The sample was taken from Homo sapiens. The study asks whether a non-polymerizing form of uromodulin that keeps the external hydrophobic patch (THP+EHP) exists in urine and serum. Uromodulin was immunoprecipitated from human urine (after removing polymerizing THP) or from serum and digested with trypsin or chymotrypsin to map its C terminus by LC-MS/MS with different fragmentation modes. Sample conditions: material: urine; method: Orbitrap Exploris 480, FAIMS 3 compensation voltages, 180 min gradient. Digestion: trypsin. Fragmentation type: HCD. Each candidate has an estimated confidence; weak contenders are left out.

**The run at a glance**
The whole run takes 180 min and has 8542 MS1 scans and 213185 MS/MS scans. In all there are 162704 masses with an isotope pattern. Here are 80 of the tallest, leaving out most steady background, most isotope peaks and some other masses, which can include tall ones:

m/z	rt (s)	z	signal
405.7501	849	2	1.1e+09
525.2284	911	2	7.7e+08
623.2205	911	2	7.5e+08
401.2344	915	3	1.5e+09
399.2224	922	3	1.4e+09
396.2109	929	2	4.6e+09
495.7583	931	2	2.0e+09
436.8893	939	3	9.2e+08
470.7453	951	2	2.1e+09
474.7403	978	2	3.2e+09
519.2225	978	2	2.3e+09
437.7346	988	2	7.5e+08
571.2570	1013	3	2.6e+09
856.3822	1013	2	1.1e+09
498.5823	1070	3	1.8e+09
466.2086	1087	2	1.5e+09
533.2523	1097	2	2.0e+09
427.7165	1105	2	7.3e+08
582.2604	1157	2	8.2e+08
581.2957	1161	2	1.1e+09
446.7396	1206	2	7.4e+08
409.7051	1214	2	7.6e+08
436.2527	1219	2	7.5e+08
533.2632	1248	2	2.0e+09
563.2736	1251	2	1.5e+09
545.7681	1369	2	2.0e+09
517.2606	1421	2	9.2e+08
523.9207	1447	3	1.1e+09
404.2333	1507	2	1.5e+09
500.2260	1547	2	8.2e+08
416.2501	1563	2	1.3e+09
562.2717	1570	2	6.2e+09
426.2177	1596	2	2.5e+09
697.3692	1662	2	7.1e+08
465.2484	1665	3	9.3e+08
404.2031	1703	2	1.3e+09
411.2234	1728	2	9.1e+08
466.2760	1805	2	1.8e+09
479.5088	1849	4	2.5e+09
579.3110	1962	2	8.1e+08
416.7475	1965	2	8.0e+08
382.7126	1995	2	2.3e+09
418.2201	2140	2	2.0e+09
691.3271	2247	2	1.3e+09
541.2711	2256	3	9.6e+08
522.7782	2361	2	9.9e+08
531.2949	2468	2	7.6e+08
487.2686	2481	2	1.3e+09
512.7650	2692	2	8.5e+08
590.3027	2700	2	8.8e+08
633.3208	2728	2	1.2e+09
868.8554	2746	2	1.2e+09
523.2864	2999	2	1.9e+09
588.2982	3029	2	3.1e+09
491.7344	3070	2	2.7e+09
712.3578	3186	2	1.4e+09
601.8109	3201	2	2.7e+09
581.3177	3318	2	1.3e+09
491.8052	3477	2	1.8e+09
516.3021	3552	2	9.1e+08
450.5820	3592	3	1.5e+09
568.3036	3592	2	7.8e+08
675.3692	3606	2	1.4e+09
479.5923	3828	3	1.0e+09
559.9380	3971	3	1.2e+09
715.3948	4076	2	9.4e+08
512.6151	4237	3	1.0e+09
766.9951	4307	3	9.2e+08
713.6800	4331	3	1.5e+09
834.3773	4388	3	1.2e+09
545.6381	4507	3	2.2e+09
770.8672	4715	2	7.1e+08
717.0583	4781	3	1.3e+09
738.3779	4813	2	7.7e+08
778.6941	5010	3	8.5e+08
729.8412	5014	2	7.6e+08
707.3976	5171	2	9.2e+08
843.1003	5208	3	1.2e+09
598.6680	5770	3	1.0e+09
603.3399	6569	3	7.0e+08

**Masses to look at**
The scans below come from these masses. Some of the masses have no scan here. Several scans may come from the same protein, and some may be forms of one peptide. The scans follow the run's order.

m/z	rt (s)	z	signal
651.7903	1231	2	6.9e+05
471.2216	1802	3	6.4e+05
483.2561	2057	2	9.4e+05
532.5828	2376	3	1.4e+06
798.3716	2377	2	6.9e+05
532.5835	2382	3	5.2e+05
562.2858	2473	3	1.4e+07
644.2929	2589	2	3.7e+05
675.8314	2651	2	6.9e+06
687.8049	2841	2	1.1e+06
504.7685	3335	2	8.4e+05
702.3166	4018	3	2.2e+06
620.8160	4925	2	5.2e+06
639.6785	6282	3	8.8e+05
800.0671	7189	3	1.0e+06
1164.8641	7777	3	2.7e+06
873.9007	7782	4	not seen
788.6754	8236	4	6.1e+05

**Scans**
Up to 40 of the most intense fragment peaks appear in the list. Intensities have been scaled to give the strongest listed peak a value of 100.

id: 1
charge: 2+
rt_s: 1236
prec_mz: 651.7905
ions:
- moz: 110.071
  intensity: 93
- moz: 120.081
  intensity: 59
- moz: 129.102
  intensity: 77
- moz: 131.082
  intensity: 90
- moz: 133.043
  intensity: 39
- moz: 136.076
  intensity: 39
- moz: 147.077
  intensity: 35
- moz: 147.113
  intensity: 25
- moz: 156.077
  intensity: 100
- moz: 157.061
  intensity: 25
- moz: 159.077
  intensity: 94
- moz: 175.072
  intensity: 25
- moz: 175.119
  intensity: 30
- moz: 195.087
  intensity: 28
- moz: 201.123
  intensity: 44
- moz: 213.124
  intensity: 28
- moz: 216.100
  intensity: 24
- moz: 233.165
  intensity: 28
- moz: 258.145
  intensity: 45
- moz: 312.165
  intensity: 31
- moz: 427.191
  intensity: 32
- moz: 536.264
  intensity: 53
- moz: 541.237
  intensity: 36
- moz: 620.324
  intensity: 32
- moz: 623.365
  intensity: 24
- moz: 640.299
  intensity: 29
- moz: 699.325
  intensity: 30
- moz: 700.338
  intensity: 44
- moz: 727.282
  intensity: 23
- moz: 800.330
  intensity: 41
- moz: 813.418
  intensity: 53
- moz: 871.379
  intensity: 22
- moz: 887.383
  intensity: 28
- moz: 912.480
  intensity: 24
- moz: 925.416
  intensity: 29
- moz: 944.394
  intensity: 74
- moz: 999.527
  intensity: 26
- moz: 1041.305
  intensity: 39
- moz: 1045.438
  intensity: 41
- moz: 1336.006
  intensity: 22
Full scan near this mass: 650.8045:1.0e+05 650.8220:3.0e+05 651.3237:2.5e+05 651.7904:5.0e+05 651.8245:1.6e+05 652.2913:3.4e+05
Peak labels: 156.077 = y1, 312.165 = y3, 427.191 = y4, 541.237 = y5, 640.299 = y6, 800.330 = y7, 887.383 = y8, 944.394 = y9, 1045.438 = y10, 159.077 = b2, 258.145 = b3, 131.082 = a2, 201.123 = int VT, 110.071 = Imm-H, 133.043 = Imm-C(cam)
Candidate: SAVTGSC[Carbamidomethyl]VNDGVH
Reliability: almost certain, 99%
Alternatives: nothing close

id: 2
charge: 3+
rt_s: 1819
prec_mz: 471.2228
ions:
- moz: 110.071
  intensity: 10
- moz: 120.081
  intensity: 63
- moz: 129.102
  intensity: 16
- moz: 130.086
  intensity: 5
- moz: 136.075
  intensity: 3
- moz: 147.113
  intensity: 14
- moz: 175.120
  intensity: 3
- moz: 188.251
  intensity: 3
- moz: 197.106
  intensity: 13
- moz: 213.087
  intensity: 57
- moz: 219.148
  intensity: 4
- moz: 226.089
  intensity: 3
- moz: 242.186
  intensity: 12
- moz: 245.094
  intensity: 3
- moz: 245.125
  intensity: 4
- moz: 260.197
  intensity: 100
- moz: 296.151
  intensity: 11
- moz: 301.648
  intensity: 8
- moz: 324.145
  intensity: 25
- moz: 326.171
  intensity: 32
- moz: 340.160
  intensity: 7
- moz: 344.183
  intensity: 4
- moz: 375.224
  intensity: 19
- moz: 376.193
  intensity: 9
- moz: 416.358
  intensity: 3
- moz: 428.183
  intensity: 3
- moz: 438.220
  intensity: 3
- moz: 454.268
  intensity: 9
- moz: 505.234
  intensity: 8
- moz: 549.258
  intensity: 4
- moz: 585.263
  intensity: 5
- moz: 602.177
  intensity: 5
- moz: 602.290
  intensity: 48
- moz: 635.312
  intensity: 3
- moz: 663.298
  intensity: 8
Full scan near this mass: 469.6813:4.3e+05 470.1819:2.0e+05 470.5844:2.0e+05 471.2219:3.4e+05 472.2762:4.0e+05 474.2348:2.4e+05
Peak labels: 175.120 = y1, 376.193 = y3, 505.234 = y4, 602.290 = y5, 301.648 = y5^2, 324.145 = b2, 549.258 = b4, 663.298 = b5, 245.125 = y2-17, 585.263 = y5-17, 296.151 = a2, 340.160 = int PQN, 110.071 = Imm-H, 120.081 = Imm-F
Candidate: HWPQNFPENSR
Reliability: almost certain, 99%
Alternatives: nothing close

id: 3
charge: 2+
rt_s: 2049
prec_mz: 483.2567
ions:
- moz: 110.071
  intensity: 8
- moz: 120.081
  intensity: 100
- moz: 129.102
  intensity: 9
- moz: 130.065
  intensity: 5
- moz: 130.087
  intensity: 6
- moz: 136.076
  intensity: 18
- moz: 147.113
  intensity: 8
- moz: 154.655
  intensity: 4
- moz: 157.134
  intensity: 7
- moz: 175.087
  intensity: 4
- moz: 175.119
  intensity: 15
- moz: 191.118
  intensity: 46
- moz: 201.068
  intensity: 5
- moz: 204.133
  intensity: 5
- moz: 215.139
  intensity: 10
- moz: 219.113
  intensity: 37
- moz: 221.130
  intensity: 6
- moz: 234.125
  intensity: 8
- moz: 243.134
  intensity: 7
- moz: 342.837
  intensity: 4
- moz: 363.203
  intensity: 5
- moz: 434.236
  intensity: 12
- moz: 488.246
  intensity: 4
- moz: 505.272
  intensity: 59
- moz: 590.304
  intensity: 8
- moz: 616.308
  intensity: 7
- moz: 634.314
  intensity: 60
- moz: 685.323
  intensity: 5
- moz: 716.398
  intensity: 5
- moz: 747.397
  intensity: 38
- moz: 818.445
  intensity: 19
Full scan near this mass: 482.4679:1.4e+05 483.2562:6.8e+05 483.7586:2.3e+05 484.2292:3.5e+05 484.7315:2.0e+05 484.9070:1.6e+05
Peak labels: 175.119 = y1, 363.203 = y3, 434.236 = y4, 505.272 = y5, 634.314 = y6, 747.397 = y7, 818.445 = y8, 219.113 = b2, 488.246 = y5-17, 616.308 = y6-18, 191.118 = a2, 215.139 = int LE-28, 243.134 = int LE, 120.081 = Imm-F
Candidate: FALEAASTR
Reliability: almost certain, 99%
Alternatives: nothing close

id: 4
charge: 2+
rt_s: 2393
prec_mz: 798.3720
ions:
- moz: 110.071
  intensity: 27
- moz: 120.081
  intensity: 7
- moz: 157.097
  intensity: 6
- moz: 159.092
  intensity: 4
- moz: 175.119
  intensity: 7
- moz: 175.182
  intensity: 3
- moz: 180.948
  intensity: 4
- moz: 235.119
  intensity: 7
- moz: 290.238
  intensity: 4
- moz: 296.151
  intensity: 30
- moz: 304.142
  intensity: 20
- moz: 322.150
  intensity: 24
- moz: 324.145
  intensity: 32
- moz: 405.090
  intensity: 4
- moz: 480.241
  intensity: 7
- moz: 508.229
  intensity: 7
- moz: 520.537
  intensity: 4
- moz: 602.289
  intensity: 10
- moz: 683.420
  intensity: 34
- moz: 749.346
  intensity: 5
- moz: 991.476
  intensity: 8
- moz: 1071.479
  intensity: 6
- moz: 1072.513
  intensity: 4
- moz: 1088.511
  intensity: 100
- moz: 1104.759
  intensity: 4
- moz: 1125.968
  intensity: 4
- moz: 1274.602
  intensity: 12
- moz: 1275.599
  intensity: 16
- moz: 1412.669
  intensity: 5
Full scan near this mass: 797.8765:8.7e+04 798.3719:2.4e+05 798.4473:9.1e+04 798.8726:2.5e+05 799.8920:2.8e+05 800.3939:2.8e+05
Against scan 2, this peptide measures about 184.08 Da heavier. The peaks in common include scan 2's y1 and y5. Shifted by that mass: scan 2's b2 to 508.229 (b4 here).
Peak labels: 175.119 = y1, 602.289 = y5, 1088.511 = y9, 1274.602 = y10, 322.150 = b3, 508.229 = b4, 1071.479 = y9-17, 304.142 = b3-18, 157.097 = a2, 235.119 = int PH, 296.151 = int HW-28, 324.145 = int HW, 110.071 = Imm-H, 120.081 = Imm-F, 159.092 = Imm-W, 1275.599 = y10+i
Candidate: SPHWPQNFPENSR
Reliability: almost certain, 99%
Alternatives: nothing close

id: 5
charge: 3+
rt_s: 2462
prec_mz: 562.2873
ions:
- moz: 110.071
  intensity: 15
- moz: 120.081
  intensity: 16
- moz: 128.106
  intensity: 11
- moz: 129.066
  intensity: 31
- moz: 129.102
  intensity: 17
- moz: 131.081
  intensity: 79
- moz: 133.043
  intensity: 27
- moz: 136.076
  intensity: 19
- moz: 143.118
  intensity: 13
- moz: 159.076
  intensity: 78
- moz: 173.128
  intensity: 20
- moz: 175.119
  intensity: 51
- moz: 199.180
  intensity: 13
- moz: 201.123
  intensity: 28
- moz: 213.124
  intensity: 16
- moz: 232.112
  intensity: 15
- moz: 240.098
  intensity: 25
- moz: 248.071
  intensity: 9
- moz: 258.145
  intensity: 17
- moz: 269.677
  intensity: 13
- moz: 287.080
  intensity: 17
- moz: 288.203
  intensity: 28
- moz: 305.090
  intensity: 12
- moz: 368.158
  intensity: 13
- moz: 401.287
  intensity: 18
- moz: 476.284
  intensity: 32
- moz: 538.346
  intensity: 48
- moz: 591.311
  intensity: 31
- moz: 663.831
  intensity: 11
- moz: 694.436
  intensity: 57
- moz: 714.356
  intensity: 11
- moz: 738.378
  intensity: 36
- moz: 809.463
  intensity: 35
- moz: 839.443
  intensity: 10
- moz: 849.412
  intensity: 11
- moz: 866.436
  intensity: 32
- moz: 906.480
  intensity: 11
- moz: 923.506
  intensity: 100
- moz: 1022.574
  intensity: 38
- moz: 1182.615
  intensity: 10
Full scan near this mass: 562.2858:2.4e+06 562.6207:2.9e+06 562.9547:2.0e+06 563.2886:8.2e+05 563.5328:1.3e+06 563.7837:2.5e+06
Compared with scan 1, the neutral mass is about 382.27 Da heavier. Recurring here: that scan's b2 and b3. Shifted by that mass: that scan's y1 to 538.346 (y4 here), y3 to 694.436 (y6 here), y4 to 809.463 (y7 here), y5 to 923.506 (y8 here), y6 to 1022.574 (y9 here).
Peak labels: 175.119 = y1, 288.203 = y2, 401.287 = y3, 538.346 = y4, 269.677 = y4^2, 694.436 = y6, 809.463 = y7, 923.506 = y8, 1022.574 = y9, 1182.615 = y10, 663.831 = y12^2, 714.356 = y13^2, 159.076 = b2, 258.145 = b3, 906.480 = y8-17, 131.081 = a2, 173.128 = int VT-28, 201.123 = int VT, 248.071 = int SC[Carbamidomethyl], 287.080 = int GSC[Carbamidomethyl]-18, 305.090 = int GSC[Carbamidomethyl], 110.071 = Imm-H, 133.043 = Imm-C(cam)
Candidate: SAVTGSC[Carbamidomethyl]VNDGVHIIR
Reliability: almost certain, 99%
Alternatives: nothing close

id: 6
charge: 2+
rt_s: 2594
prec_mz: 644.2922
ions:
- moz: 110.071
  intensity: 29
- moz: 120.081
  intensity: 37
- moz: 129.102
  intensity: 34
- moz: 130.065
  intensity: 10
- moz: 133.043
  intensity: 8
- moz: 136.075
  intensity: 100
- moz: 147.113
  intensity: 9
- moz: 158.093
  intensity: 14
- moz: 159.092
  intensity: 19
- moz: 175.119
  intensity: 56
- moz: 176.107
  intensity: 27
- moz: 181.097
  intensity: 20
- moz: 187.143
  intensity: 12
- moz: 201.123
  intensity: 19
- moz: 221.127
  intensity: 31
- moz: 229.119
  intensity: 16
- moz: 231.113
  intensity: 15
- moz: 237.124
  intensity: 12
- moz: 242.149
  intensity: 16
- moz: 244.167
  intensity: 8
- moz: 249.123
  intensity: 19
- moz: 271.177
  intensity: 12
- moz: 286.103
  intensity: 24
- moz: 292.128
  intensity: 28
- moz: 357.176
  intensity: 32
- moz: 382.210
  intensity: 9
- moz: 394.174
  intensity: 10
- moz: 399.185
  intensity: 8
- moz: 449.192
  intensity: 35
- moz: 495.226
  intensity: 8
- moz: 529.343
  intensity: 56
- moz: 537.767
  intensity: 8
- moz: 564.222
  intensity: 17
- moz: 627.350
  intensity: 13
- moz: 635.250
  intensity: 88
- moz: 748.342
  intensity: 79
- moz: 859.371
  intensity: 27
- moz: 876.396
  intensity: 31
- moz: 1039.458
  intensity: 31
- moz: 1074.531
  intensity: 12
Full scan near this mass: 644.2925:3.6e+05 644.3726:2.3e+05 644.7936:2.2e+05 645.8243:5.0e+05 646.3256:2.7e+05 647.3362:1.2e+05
Peak labels: 175.119 = y1, 449.192 = y3, 564.222 = y4, 635.250 = y5, 748.342 = y6, 876.396 = y7, 1039.458 = y8, 249.123 = b2, 158.093 = y1-17, 859.371 = y7-17, 231.113 = b2-18, 394.174 = b3-18, 221.127 = a2, 242.149 = int QI, 292.128 = int YQ, 120.081 = Imm-F, 133.043 = Imm-C(cam), 136.075 = Imm-Y
Candidate: FTYQIADC[Carbamidomethyl]NR
Reliability: almost certain, 99%
Alternatives: nothing close

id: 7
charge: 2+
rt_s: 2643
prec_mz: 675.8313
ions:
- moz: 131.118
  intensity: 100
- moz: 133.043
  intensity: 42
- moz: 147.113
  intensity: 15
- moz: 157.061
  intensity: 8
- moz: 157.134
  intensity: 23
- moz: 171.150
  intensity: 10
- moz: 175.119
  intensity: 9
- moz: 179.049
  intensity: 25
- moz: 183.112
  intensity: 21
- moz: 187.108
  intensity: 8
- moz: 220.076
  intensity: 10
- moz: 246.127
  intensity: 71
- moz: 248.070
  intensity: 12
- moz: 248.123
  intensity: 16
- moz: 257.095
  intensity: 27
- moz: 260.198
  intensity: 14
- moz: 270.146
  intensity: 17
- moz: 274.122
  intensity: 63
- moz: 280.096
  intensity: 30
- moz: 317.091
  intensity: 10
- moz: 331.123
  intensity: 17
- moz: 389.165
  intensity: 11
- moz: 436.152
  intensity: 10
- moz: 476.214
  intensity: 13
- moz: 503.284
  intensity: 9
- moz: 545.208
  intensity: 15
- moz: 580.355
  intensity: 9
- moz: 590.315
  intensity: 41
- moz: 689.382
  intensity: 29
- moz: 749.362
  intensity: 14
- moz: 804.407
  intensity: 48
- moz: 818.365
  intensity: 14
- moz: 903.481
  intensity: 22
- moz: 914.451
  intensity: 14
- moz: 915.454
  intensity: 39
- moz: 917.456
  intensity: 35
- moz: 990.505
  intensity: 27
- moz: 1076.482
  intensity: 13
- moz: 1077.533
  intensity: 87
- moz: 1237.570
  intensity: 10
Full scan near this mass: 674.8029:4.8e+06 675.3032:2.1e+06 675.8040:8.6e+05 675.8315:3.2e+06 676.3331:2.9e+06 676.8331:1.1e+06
Peak labels: 147.113 = y1, 260.198 = y2, 503.284 = y4, 590.315 = y5, 689.382 = y6, 804.407 = y7, 903.481 = y8, 990.505 = y9, 1077.533 = y10, 1237.570 = y11, 274.122 = b2, 246.127 = a2, 187.108 = int SV, 220.076 = int C[Carbamidomethyl]S-28, 248.070 = int C[Carbamidomethyl]S, 331.123 = int SNE, 389.165 = int SSVN[Deamidated], 133.043 = Imm-C(cam)
Candidate: LC[Carbamidomethyl]SSVN[Deamidated]VSNEIK
Reliability: almost certain, 99%
Alternatives: nothing close

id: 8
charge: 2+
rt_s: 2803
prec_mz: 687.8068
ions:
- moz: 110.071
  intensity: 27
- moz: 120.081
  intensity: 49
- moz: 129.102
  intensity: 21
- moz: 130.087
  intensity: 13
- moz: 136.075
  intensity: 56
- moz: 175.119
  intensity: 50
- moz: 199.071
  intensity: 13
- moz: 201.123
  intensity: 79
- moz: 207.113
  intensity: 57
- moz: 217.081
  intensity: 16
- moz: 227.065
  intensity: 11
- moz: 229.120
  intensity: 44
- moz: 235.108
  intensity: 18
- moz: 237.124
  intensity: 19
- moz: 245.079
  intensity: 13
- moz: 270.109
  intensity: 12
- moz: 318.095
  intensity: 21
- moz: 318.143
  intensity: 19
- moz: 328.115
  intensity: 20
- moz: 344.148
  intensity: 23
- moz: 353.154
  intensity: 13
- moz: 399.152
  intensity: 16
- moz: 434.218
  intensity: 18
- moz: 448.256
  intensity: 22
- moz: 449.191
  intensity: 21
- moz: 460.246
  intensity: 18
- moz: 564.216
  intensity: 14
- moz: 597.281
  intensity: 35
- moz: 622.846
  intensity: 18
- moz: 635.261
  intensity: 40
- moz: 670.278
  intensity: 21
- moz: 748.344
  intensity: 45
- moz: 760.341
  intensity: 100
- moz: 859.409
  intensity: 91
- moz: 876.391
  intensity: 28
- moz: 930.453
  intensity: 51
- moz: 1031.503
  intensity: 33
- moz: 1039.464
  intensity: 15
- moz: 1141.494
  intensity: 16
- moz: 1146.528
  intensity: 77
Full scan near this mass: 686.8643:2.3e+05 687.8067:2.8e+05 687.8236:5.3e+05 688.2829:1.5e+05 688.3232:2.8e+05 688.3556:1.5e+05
Relative to scan 6, this peptide measures about 87.03 Da heavier. Shared peaks include that scan's y1, y3, y4, y5, y6, y7 and y8.
Peak labels: 175.119 = y1, 449.191 = y3, 564.216 = y4, 635.261 = y5, 748.344 = y6, 876.391 = y7, 1039.464 = y8, 235.108 = b2, 318.143 = b3-18, 207.113 = a2, 120.081 = Imm-F, 136.075 = Imm-Y
Candidate: SFTYQIADC[Carbamidomethyl]NR
Reliability: almost certain, 99%
Alternatives: nothing close

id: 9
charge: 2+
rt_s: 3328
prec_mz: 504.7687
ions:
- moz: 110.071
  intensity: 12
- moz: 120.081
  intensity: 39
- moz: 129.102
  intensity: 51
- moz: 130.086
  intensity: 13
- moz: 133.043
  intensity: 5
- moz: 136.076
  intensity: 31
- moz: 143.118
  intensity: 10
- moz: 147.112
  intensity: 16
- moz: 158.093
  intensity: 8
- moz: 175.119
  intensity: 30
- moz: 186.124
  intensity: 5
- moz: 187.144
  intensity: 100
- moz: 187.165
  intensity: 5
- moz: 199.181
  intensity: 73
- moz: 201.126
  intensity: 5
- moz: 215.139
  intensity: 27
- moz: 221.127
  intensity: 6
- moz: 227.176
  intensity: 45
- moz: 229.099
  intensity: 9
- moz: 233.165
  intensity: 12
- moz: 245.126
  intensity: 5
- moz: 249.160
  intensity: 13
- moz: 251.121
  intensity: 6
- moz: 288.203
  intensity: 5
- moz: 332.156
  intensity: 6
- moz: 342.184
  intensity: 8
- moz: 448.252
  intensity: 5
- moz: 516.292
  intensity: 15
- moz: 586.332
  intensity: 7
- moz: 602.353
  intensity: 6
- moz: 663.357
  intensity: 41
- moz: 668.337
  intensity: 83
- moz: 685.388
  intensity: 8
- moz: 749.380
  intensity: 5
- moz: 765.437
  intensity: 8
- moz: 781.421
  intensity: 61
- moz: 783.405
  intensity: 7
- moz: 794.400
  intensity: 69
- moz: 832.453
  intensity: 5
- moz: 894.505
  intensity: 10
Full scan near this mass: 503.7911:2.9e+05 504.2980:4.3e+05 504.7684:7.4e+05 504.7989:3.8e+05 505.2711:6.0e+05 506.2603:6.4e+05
Peak labels: 175.119 = y1, 288.203 = y2, 516.292 = y4, 663.357 = y5, 794.400 = y6, 215.139 = b2, 158.093 = y1-17, 187.144 = a2, 120.081 = Imm-F
Candidate: TLMFNNLR
Reliability: almost certain, 99%
Alternatives: nothing close

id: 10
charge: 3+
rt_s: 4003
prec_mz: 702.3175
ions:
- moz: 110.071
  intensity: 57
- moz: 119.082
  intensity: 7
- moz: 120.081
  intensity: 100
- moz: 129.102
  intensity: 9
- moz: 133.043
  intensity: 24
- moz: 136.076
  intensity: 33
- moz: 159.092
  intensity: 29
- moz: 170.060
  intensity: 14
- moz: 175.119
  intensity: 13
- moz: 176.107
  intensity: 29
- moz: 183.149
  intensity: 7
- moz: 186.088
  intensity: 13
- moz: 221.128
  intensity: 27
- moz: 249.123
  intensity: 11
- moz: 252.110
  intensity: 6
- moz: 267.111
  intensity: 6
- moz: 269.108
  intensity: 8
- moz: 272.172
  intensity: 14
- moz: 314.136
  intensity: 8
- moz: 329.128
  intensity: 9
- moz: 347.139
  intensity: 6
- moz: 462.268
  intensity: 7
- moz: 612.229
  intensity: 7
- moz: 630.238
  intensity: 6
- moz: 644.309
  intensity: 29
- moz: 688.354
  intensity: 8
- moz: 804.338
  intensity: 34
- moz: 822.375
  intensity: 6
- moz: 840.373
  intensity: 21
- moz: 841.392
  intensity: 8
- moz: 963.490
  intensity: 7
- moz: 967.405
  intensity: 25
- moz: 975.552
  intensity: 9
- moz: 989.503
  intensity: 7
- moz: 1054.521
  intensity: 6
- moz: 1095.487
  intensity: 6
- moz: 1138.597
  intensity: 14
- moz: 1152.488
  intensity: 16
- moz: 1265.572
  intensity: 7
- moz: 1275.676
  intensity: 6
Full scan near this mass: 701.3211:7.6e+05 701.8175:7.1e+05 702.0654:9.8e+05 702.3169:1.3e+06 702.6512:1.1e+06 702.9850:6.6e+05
Peak labels: 175.119 = y1, 272.172 = y2, 644.309 = y6, 804.338 = y7, 967.405 = y8, 1152.488 = y10, 1265.572 = y11, 630.238 = b7, 840.373 = b9, 612.229 = b7-18, 822.375 = b9-18, 314.136 = int SPE, 133.043 = Imm-C(cam), 136.076 = Imm-Y
Candidate: N[Deamidated]GGSPESPIIGQYC[Carbamidomethyl]GNSNPR
Reliability: highly likely, 85%
Alternatives: anything else (less likely, 15%)

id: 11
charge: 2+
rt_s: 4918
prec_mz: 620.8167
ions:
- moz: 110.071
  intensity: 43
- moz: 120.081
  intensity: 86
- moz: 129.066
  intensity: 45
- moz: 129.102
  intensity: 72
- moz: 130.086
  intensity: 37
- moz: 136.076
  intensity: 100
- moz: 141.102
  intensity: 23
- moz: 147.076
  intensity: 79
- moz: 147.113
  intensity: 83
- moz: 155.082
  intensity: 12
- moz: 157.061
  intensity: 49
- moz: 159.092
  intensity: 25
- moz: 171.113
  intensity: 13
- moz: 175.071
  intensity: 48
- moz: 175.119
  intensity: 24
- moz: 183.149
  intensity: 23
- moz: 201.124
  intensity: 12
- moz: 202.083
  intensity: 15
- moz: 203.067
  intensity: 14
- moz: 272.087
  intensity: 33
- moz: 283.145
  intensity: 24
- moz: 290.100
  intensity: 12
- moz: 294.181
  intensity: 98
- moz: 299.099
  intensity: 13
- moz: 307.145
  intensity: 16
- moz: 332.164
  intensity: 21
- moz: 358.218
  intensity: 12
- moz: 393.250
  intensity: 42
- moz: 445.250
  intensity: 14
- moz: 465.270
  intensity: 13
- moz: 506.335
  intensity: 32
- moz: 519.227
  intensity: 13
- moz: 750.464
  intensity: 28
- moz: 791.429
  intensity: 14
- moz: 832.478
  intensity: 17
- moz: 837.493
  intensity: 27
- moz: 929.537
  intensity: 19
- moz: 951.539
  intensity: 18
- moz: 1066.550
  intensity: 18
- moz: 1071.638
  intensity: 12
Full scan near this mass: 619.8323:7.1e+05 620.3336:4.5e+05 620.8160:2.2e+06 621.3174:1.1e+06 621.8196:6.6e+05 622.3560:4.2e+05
Peak labels: 147.113 = y1, 294.181 = y2, 393.250 = y3, 506.335 = y4, 750.464 = y6, 837.493 = y7, 951.539 = y8, 1066.550 = y9, 175.071 = b2, 290.100 = b3, 129.102 = y1-18, 130.086 = y1-17, 157.061 = b2-18, 272.087 = b3-18, 147.076 = a2, 202.083 = int NS, 203.067 = int SN[Deamidated], 332.164 = int SML, 358.218 = int MLL, 445.250 = int SMLL, 120.081 = Imm-F
Candidate: SSN[Deamidated]NSMLLVFK
Reliability: almost certain, 99%
Alternatives: nothing close

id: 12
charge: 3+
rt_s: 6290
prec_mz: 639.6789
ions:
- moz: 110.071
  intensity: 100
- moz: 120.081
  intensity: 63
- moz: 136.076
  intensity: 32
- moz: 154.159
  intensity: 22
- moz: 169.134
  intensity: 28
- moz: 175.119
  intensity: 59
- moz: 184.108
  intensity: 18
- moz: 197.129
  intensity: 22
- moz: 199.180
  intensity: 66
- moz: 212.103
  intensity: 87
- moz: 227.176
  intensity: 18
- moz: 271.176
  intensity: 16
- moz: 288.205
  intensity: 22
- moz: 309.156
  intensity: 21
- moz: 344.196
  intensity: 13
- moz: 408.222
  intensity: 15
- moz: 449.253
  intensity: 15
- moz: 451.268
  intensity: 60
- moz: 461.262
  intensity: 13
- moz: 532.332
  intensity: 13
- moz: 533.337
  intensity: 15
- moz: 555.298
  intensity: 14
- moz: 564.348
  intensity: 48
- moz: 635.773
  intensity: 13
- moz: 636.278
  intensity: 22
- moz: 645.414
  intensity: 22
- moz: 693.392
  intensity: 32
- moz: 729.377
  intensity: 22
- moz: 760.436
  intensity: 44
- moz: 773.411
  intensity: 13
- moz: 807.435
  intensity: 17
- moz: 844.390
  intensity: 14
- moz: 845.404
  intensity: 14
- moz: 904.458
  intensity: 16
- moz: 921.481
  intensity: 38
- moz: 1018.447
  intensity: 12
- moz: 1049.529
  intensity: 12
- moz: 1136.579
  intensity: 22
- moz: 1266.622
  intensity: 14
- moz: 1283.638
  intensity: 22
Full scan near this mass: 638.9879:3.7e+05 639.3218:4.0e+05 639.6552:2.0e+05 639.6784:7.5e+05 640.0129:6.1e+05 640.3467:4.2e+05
Peak labels: 175.119 = y1, 288.205 = y2, 451.268 = y3, 564.348 = y4, 693.392 = y5, 807.435 = y6, 921.481 = y7, 1049.529 = y8, 1136.579 = y9, 1283.638 = y10, 227.176 = b2, 271.176 = y2-17, 904.458 = y7-17, 1266.622 = y10-17, 199.180 = a2, 169.134 = int PV-28, 184.108 = int PN-28, 197.129 = int PV, 212.103 = int PN, 309.156 = int PNP, 344.196 = int PVF, 408.222 = int PNPV, 120.081 = Imm-F, 136.076 = Imm-Y
Candidate: LLPNPVFSQNNELYLR
Reliability: almost certain, 99%
Alternatives: nothing close

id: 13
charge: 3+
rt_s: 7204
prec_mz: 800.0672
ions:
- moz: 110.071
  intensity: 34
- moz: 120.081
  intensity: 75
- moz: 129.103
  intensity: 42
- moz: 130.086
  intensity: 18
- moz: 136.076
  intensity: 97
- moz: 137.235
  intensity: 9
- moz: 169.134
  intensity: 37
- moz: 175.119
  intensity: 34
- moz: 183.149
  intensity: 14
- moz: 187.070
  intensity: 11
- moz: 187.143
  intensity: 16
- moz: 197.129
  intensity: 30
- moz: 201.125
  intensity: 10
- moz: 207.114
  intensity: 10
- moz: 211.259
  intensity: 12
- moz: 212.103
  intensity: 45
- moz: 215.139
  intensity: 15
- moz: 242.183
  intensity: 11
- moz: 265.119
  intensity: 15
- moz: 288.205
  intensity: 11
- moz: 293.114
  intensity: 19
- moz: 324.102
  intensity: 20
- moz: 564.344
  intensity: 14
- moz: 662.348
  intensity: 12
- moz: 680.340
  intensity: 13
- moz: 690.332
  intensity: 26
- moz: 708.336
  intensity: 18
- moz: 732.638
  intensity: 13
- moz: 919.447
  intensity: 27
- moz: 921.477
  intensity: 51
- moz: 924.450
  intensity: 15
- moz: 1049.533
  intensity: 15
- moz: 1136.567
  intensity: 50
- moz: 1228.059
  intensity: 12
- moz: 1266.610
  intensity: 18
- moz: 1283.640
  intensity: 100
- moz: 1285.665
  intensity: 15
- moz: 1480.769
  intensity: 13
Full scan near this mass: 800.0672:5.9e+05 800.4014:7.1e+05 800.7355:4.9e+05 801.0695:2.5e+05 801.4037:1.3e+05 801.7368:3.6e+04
Against scan 12, the neutral mass is about 481.16 Da heavier. Shared peaks include that scan's y1, y2, y4, y7, y8, y9 and y10. Moved by the same mass: scan 12's b2 to 708.336 (b6 here).
Peak labels: 175.119 = y1, 288.205 = y2, 564.344 = y4, 921.477 = y7, 1049.533 = y8, 1136.567 = y9, 1283.640 = y10, 324.102 = b2, 708.336 = b6, 919.447 = b8, 1266.610 = y10-17, 690.332 = b6-18, 680.340 = a6, 169.134 = int PV-28, 187.143 = int TL-28, 197.129 = int PV, 212.103 = int PN, 215.139 = int TL, 120.081 = Imm-F, 136.076 = Imm-Y
Candidate: YC[Carbamidomethyl]GTLLPNPVFSQNNELYLR
Reliability: almost certain, 99%
Alternatives: nothing close

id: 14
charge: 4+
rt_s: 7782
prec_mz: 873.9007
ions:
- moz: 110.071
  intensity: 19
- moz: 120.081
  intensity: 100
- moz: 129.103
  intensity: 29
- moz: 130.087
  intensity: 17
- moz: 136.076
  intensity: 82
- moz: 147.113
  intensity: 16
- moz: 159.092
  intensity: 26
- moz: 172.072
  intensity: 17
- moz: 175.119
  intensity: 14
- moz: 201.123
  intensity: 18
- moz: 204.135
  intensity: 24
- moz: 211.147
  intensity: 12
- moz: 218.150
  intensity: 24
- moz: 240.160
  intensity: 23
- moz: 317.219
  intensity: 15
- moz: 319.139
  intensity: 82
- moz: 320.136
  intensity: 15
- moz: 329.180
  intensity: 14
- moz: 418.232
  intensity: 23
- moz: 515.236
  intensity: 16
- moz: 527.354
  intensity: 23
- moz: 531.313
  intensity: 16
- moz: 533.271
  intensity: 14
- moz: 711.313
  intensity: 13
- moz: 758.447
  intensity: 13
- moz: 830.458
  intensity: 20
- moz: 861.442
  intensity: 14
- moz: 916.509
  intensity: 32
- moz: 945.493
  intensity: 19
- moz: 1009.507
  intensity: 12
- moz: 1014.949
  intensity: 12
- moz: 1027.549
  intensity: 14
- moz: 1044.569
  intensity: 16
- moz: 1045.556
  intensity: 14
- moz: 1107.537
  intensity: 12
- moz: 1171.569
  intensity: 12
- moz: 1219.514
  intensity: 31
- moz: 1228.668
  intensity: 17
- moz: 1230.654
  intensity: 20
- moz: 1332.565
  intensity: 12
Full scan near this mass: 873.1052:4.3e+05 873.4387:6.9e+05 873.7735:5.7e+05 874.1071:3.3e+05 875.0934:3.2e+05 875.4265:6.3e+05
Peak labels: 147.113 = y1, 204.135 = y2, 317.219 = y3, 527.354 = y5, 830.458 = y8, 945.493 = y9, 1014.949 = b18^2, 129.103 = y1-18, 130.087 = y1-17, 110.071 = Imm-H, 120.081 = Imm-F, 136.076 = Imm-Y
Candidate: FSDFDVVPSTSC[Carbamidomethyl]SHDYLAIYDGAN[Deamidated]TSDPLLGK
Reliability: about even, 60%
Alternatives: anything else (about even, 40%)

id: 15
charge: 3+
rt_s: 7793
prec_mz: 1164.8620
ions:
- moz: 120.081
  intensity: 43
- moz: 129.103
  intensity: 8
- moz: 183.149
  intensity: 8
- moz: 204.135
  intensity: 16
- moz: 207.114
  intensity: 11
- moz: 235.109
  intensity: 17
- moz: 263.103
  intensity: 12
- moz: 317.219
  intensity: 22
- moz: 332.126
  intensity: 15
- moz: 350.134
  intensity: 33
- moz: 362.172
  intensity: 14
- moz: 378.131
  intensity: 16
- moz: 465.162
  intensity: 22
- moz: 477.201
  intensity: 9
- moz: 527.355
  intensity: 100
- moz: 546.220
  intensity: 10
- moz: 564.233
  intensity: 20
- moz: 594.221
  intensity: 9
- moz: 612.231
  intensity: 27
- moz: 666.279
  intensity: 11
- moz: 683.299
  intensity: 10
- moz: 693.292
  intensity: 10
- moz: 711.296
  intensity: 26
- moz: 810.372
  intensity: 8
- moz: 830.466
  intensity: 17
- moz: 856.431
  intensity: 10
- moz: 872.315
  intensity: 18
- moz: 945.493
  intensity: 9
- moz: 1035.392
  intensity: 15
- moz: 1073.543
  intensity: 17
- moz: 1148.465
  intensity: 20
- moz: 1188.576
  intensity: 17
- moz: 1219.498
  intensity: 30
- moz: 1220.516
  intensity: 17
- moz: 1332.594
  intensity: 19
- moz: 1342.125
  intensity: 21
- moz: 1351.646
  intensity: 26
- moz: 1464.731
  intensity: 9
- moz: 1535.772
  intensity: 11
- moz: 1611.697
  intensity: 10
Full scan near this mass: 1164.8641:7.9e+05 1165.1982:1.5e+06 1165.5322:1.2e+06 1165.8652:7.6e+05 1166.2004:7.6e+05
Peak labels: 204.135 = y2, 317.219 = y3, 527.355 = y5, 830.466 = y8, 945.493 = y9, 1073.543 = y11, 1188.576 = y12, 1351.646 = y13, 1464.731 = y14, 1535.772 = y15, 1342.125 = y25^2, 235.109 = b2, 350.134 = b3, 612.231 = b5, 711.296 = b6, 810.372 = b7, 129.103 = y1-18, 332.126 = b3-18, 594.221 = b5-18, 693.292 = b6-18, 207.114 = a2, 263.103 = int DF, 362.172 = int FDV, 378.131 = int DFD, 465.162 = int SDFD, 477.201 = int DFDV, 120.081 = Imm-F
Candidate: FSDFDVVPSTSC[Carbamidomethyl]SHDYLAIYDGAN[Deamidated]TSDPLLGK
Reliability: highly likely, 90%
Alternatives: nothing close

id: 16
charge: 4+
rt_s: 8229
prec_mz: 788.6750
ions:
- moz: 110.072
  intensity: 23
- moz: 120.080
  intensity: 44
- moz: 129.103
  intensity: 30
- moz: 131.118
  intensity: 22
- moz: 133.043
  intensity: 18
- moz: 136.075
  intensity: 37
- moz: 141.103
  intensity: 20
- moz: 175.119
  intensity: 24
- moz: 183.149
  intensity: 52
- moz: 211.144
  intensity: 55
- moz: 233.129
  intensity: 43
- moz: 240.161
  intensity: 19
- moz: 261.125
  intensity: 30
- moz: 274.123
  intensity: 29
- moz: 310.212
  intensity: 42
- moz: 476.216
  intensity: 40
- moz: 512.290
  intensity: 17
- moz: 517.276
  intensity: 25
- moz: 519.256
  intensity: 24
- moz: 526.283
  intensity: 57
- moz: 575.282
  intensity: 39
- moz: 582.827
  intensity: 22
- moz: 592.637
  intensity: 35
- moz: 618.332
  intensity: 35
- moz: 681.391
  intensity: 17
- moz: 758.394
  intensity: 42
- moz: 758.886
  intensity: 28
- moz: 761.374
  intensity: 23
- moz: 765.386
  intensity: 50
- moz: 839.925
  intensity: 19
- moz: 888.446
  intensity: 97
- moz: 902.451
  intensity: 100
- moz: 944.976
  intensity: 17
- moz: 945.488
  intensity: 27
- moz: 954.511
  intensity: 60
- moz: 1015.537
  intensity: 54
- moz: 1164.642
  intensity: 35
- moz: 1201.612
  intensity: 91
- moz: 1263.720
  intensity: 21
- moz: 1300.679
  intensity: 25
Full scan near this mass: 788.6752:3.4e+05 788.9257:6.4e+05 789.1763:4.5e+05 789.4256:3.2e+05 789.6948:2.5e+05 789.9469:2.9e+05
Peak labels: 175.119 = y1, 519.256 = y4, 618.332 = y5, 765.386 = y6, 902.451 = y7, 1015.537 = y8, 1201.612 = y9, 1300.679 = y10, 758.394 = y12^2, 839.925 = y13^2, 888.446 = y14^2, 592.637 = y14^3, 944.976 = y15^2, 274.123 = b2, 954.511 = b9, 526.283 = b10^2, 1164.642 = b11, 582.827 = b11^2, 1263.720 = b12, 517.276 = b10-18^2, 183.149 = int LP-28, 211.144 = int LP, 233.129 = int PY-28, 261.125 = int PY, 310.212 = int PLV, 476.216 = int PYSQ, 575.282 = int PYSQV, 110.072 = Imm-H, 120.080 = Imm-F, 133.043 = Imm-C(cam), 136.075 = Imm-Y
Candidate: LC[Carbamidomethyl]GPSKPTLPLVIPYSQVWIHFVTNER
Reliability: almost certain, 99%
Alternatives: nothing close

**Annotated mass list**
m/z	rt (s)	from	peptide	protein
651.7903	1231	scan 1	SAVTGSC[Carbamidomethyl]VNDGVH	CUBN
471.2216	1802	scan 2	HWPQNFPENSR	CUBN
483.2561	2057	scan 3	FALEAASTR	CUBN
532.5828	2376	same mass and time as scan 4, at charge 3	SPHWPQNFPENSR	CUBN
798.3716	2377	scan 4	SPHWPQNFPENSR	CUBN
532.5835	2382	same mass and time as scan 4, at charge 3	SPHWPQNFPENSR	CUBN
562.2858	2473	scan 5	SAVTGSC[Carbamidomethyl]VNDGVHIIR	CUBN
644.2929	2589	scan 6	FTYQIADC[Carbamidomethyl]NR	CUBN
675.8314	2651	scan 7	LC[Carbamidomethyl]SSVN[Deamidated]VSNEIK	CUBN
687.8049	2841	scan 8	SFTYQIADC[Carbamidomethyl]NR	CUBN
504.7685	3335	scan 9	TLMFNNLR	CUBN
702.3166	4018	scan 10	N[Deamidated]GGSPESPIIGQYC[Carbamidomethyl]GNSNPR	CUBN
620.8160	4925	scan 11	SSN[Deamidated]NSMLLVFK	CUBN
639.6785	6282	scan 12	LLPNPVFSQNNELYLR	CUBN
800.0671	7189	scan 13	YC[Carbamidomethyl]GTLLPNPVFSQNNELYLR	CUBN
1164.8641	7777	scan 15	FSDFDVVPSTSC[Carbamidomethyl]SHDYLAIYDGAN[Deamidated]TSDPLLGK	CUBN
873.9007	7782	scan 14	FSDFDVVPSTSC[Carbamidomethyl]SHDYLAIYDGAN[Deamidated]TSDPLLGK (uncertain)	CUBN, if the peptide is right
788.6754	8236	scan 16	LC[Carbamidomethyl]GPSKPTLPLVIPYSQVWIHFVTNER	CUBN

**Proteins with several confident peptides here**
- Scans 1, 2, 3, 4, 5, 6, 7, 8, 9, 10, 11, 12, 13, 15 and 16: 15 peptides of Cubilin (CUBN, O60494). These scans cover residues 2491-2498, 2526-2537, 2648-2674, 2751-2770, 2818-2830, 2971-2986, 3080-3111, 3123-3133, 3204-3212, 3387-3397 and 3469-3488 of its 3623 residues. Scan 14 may belong here too.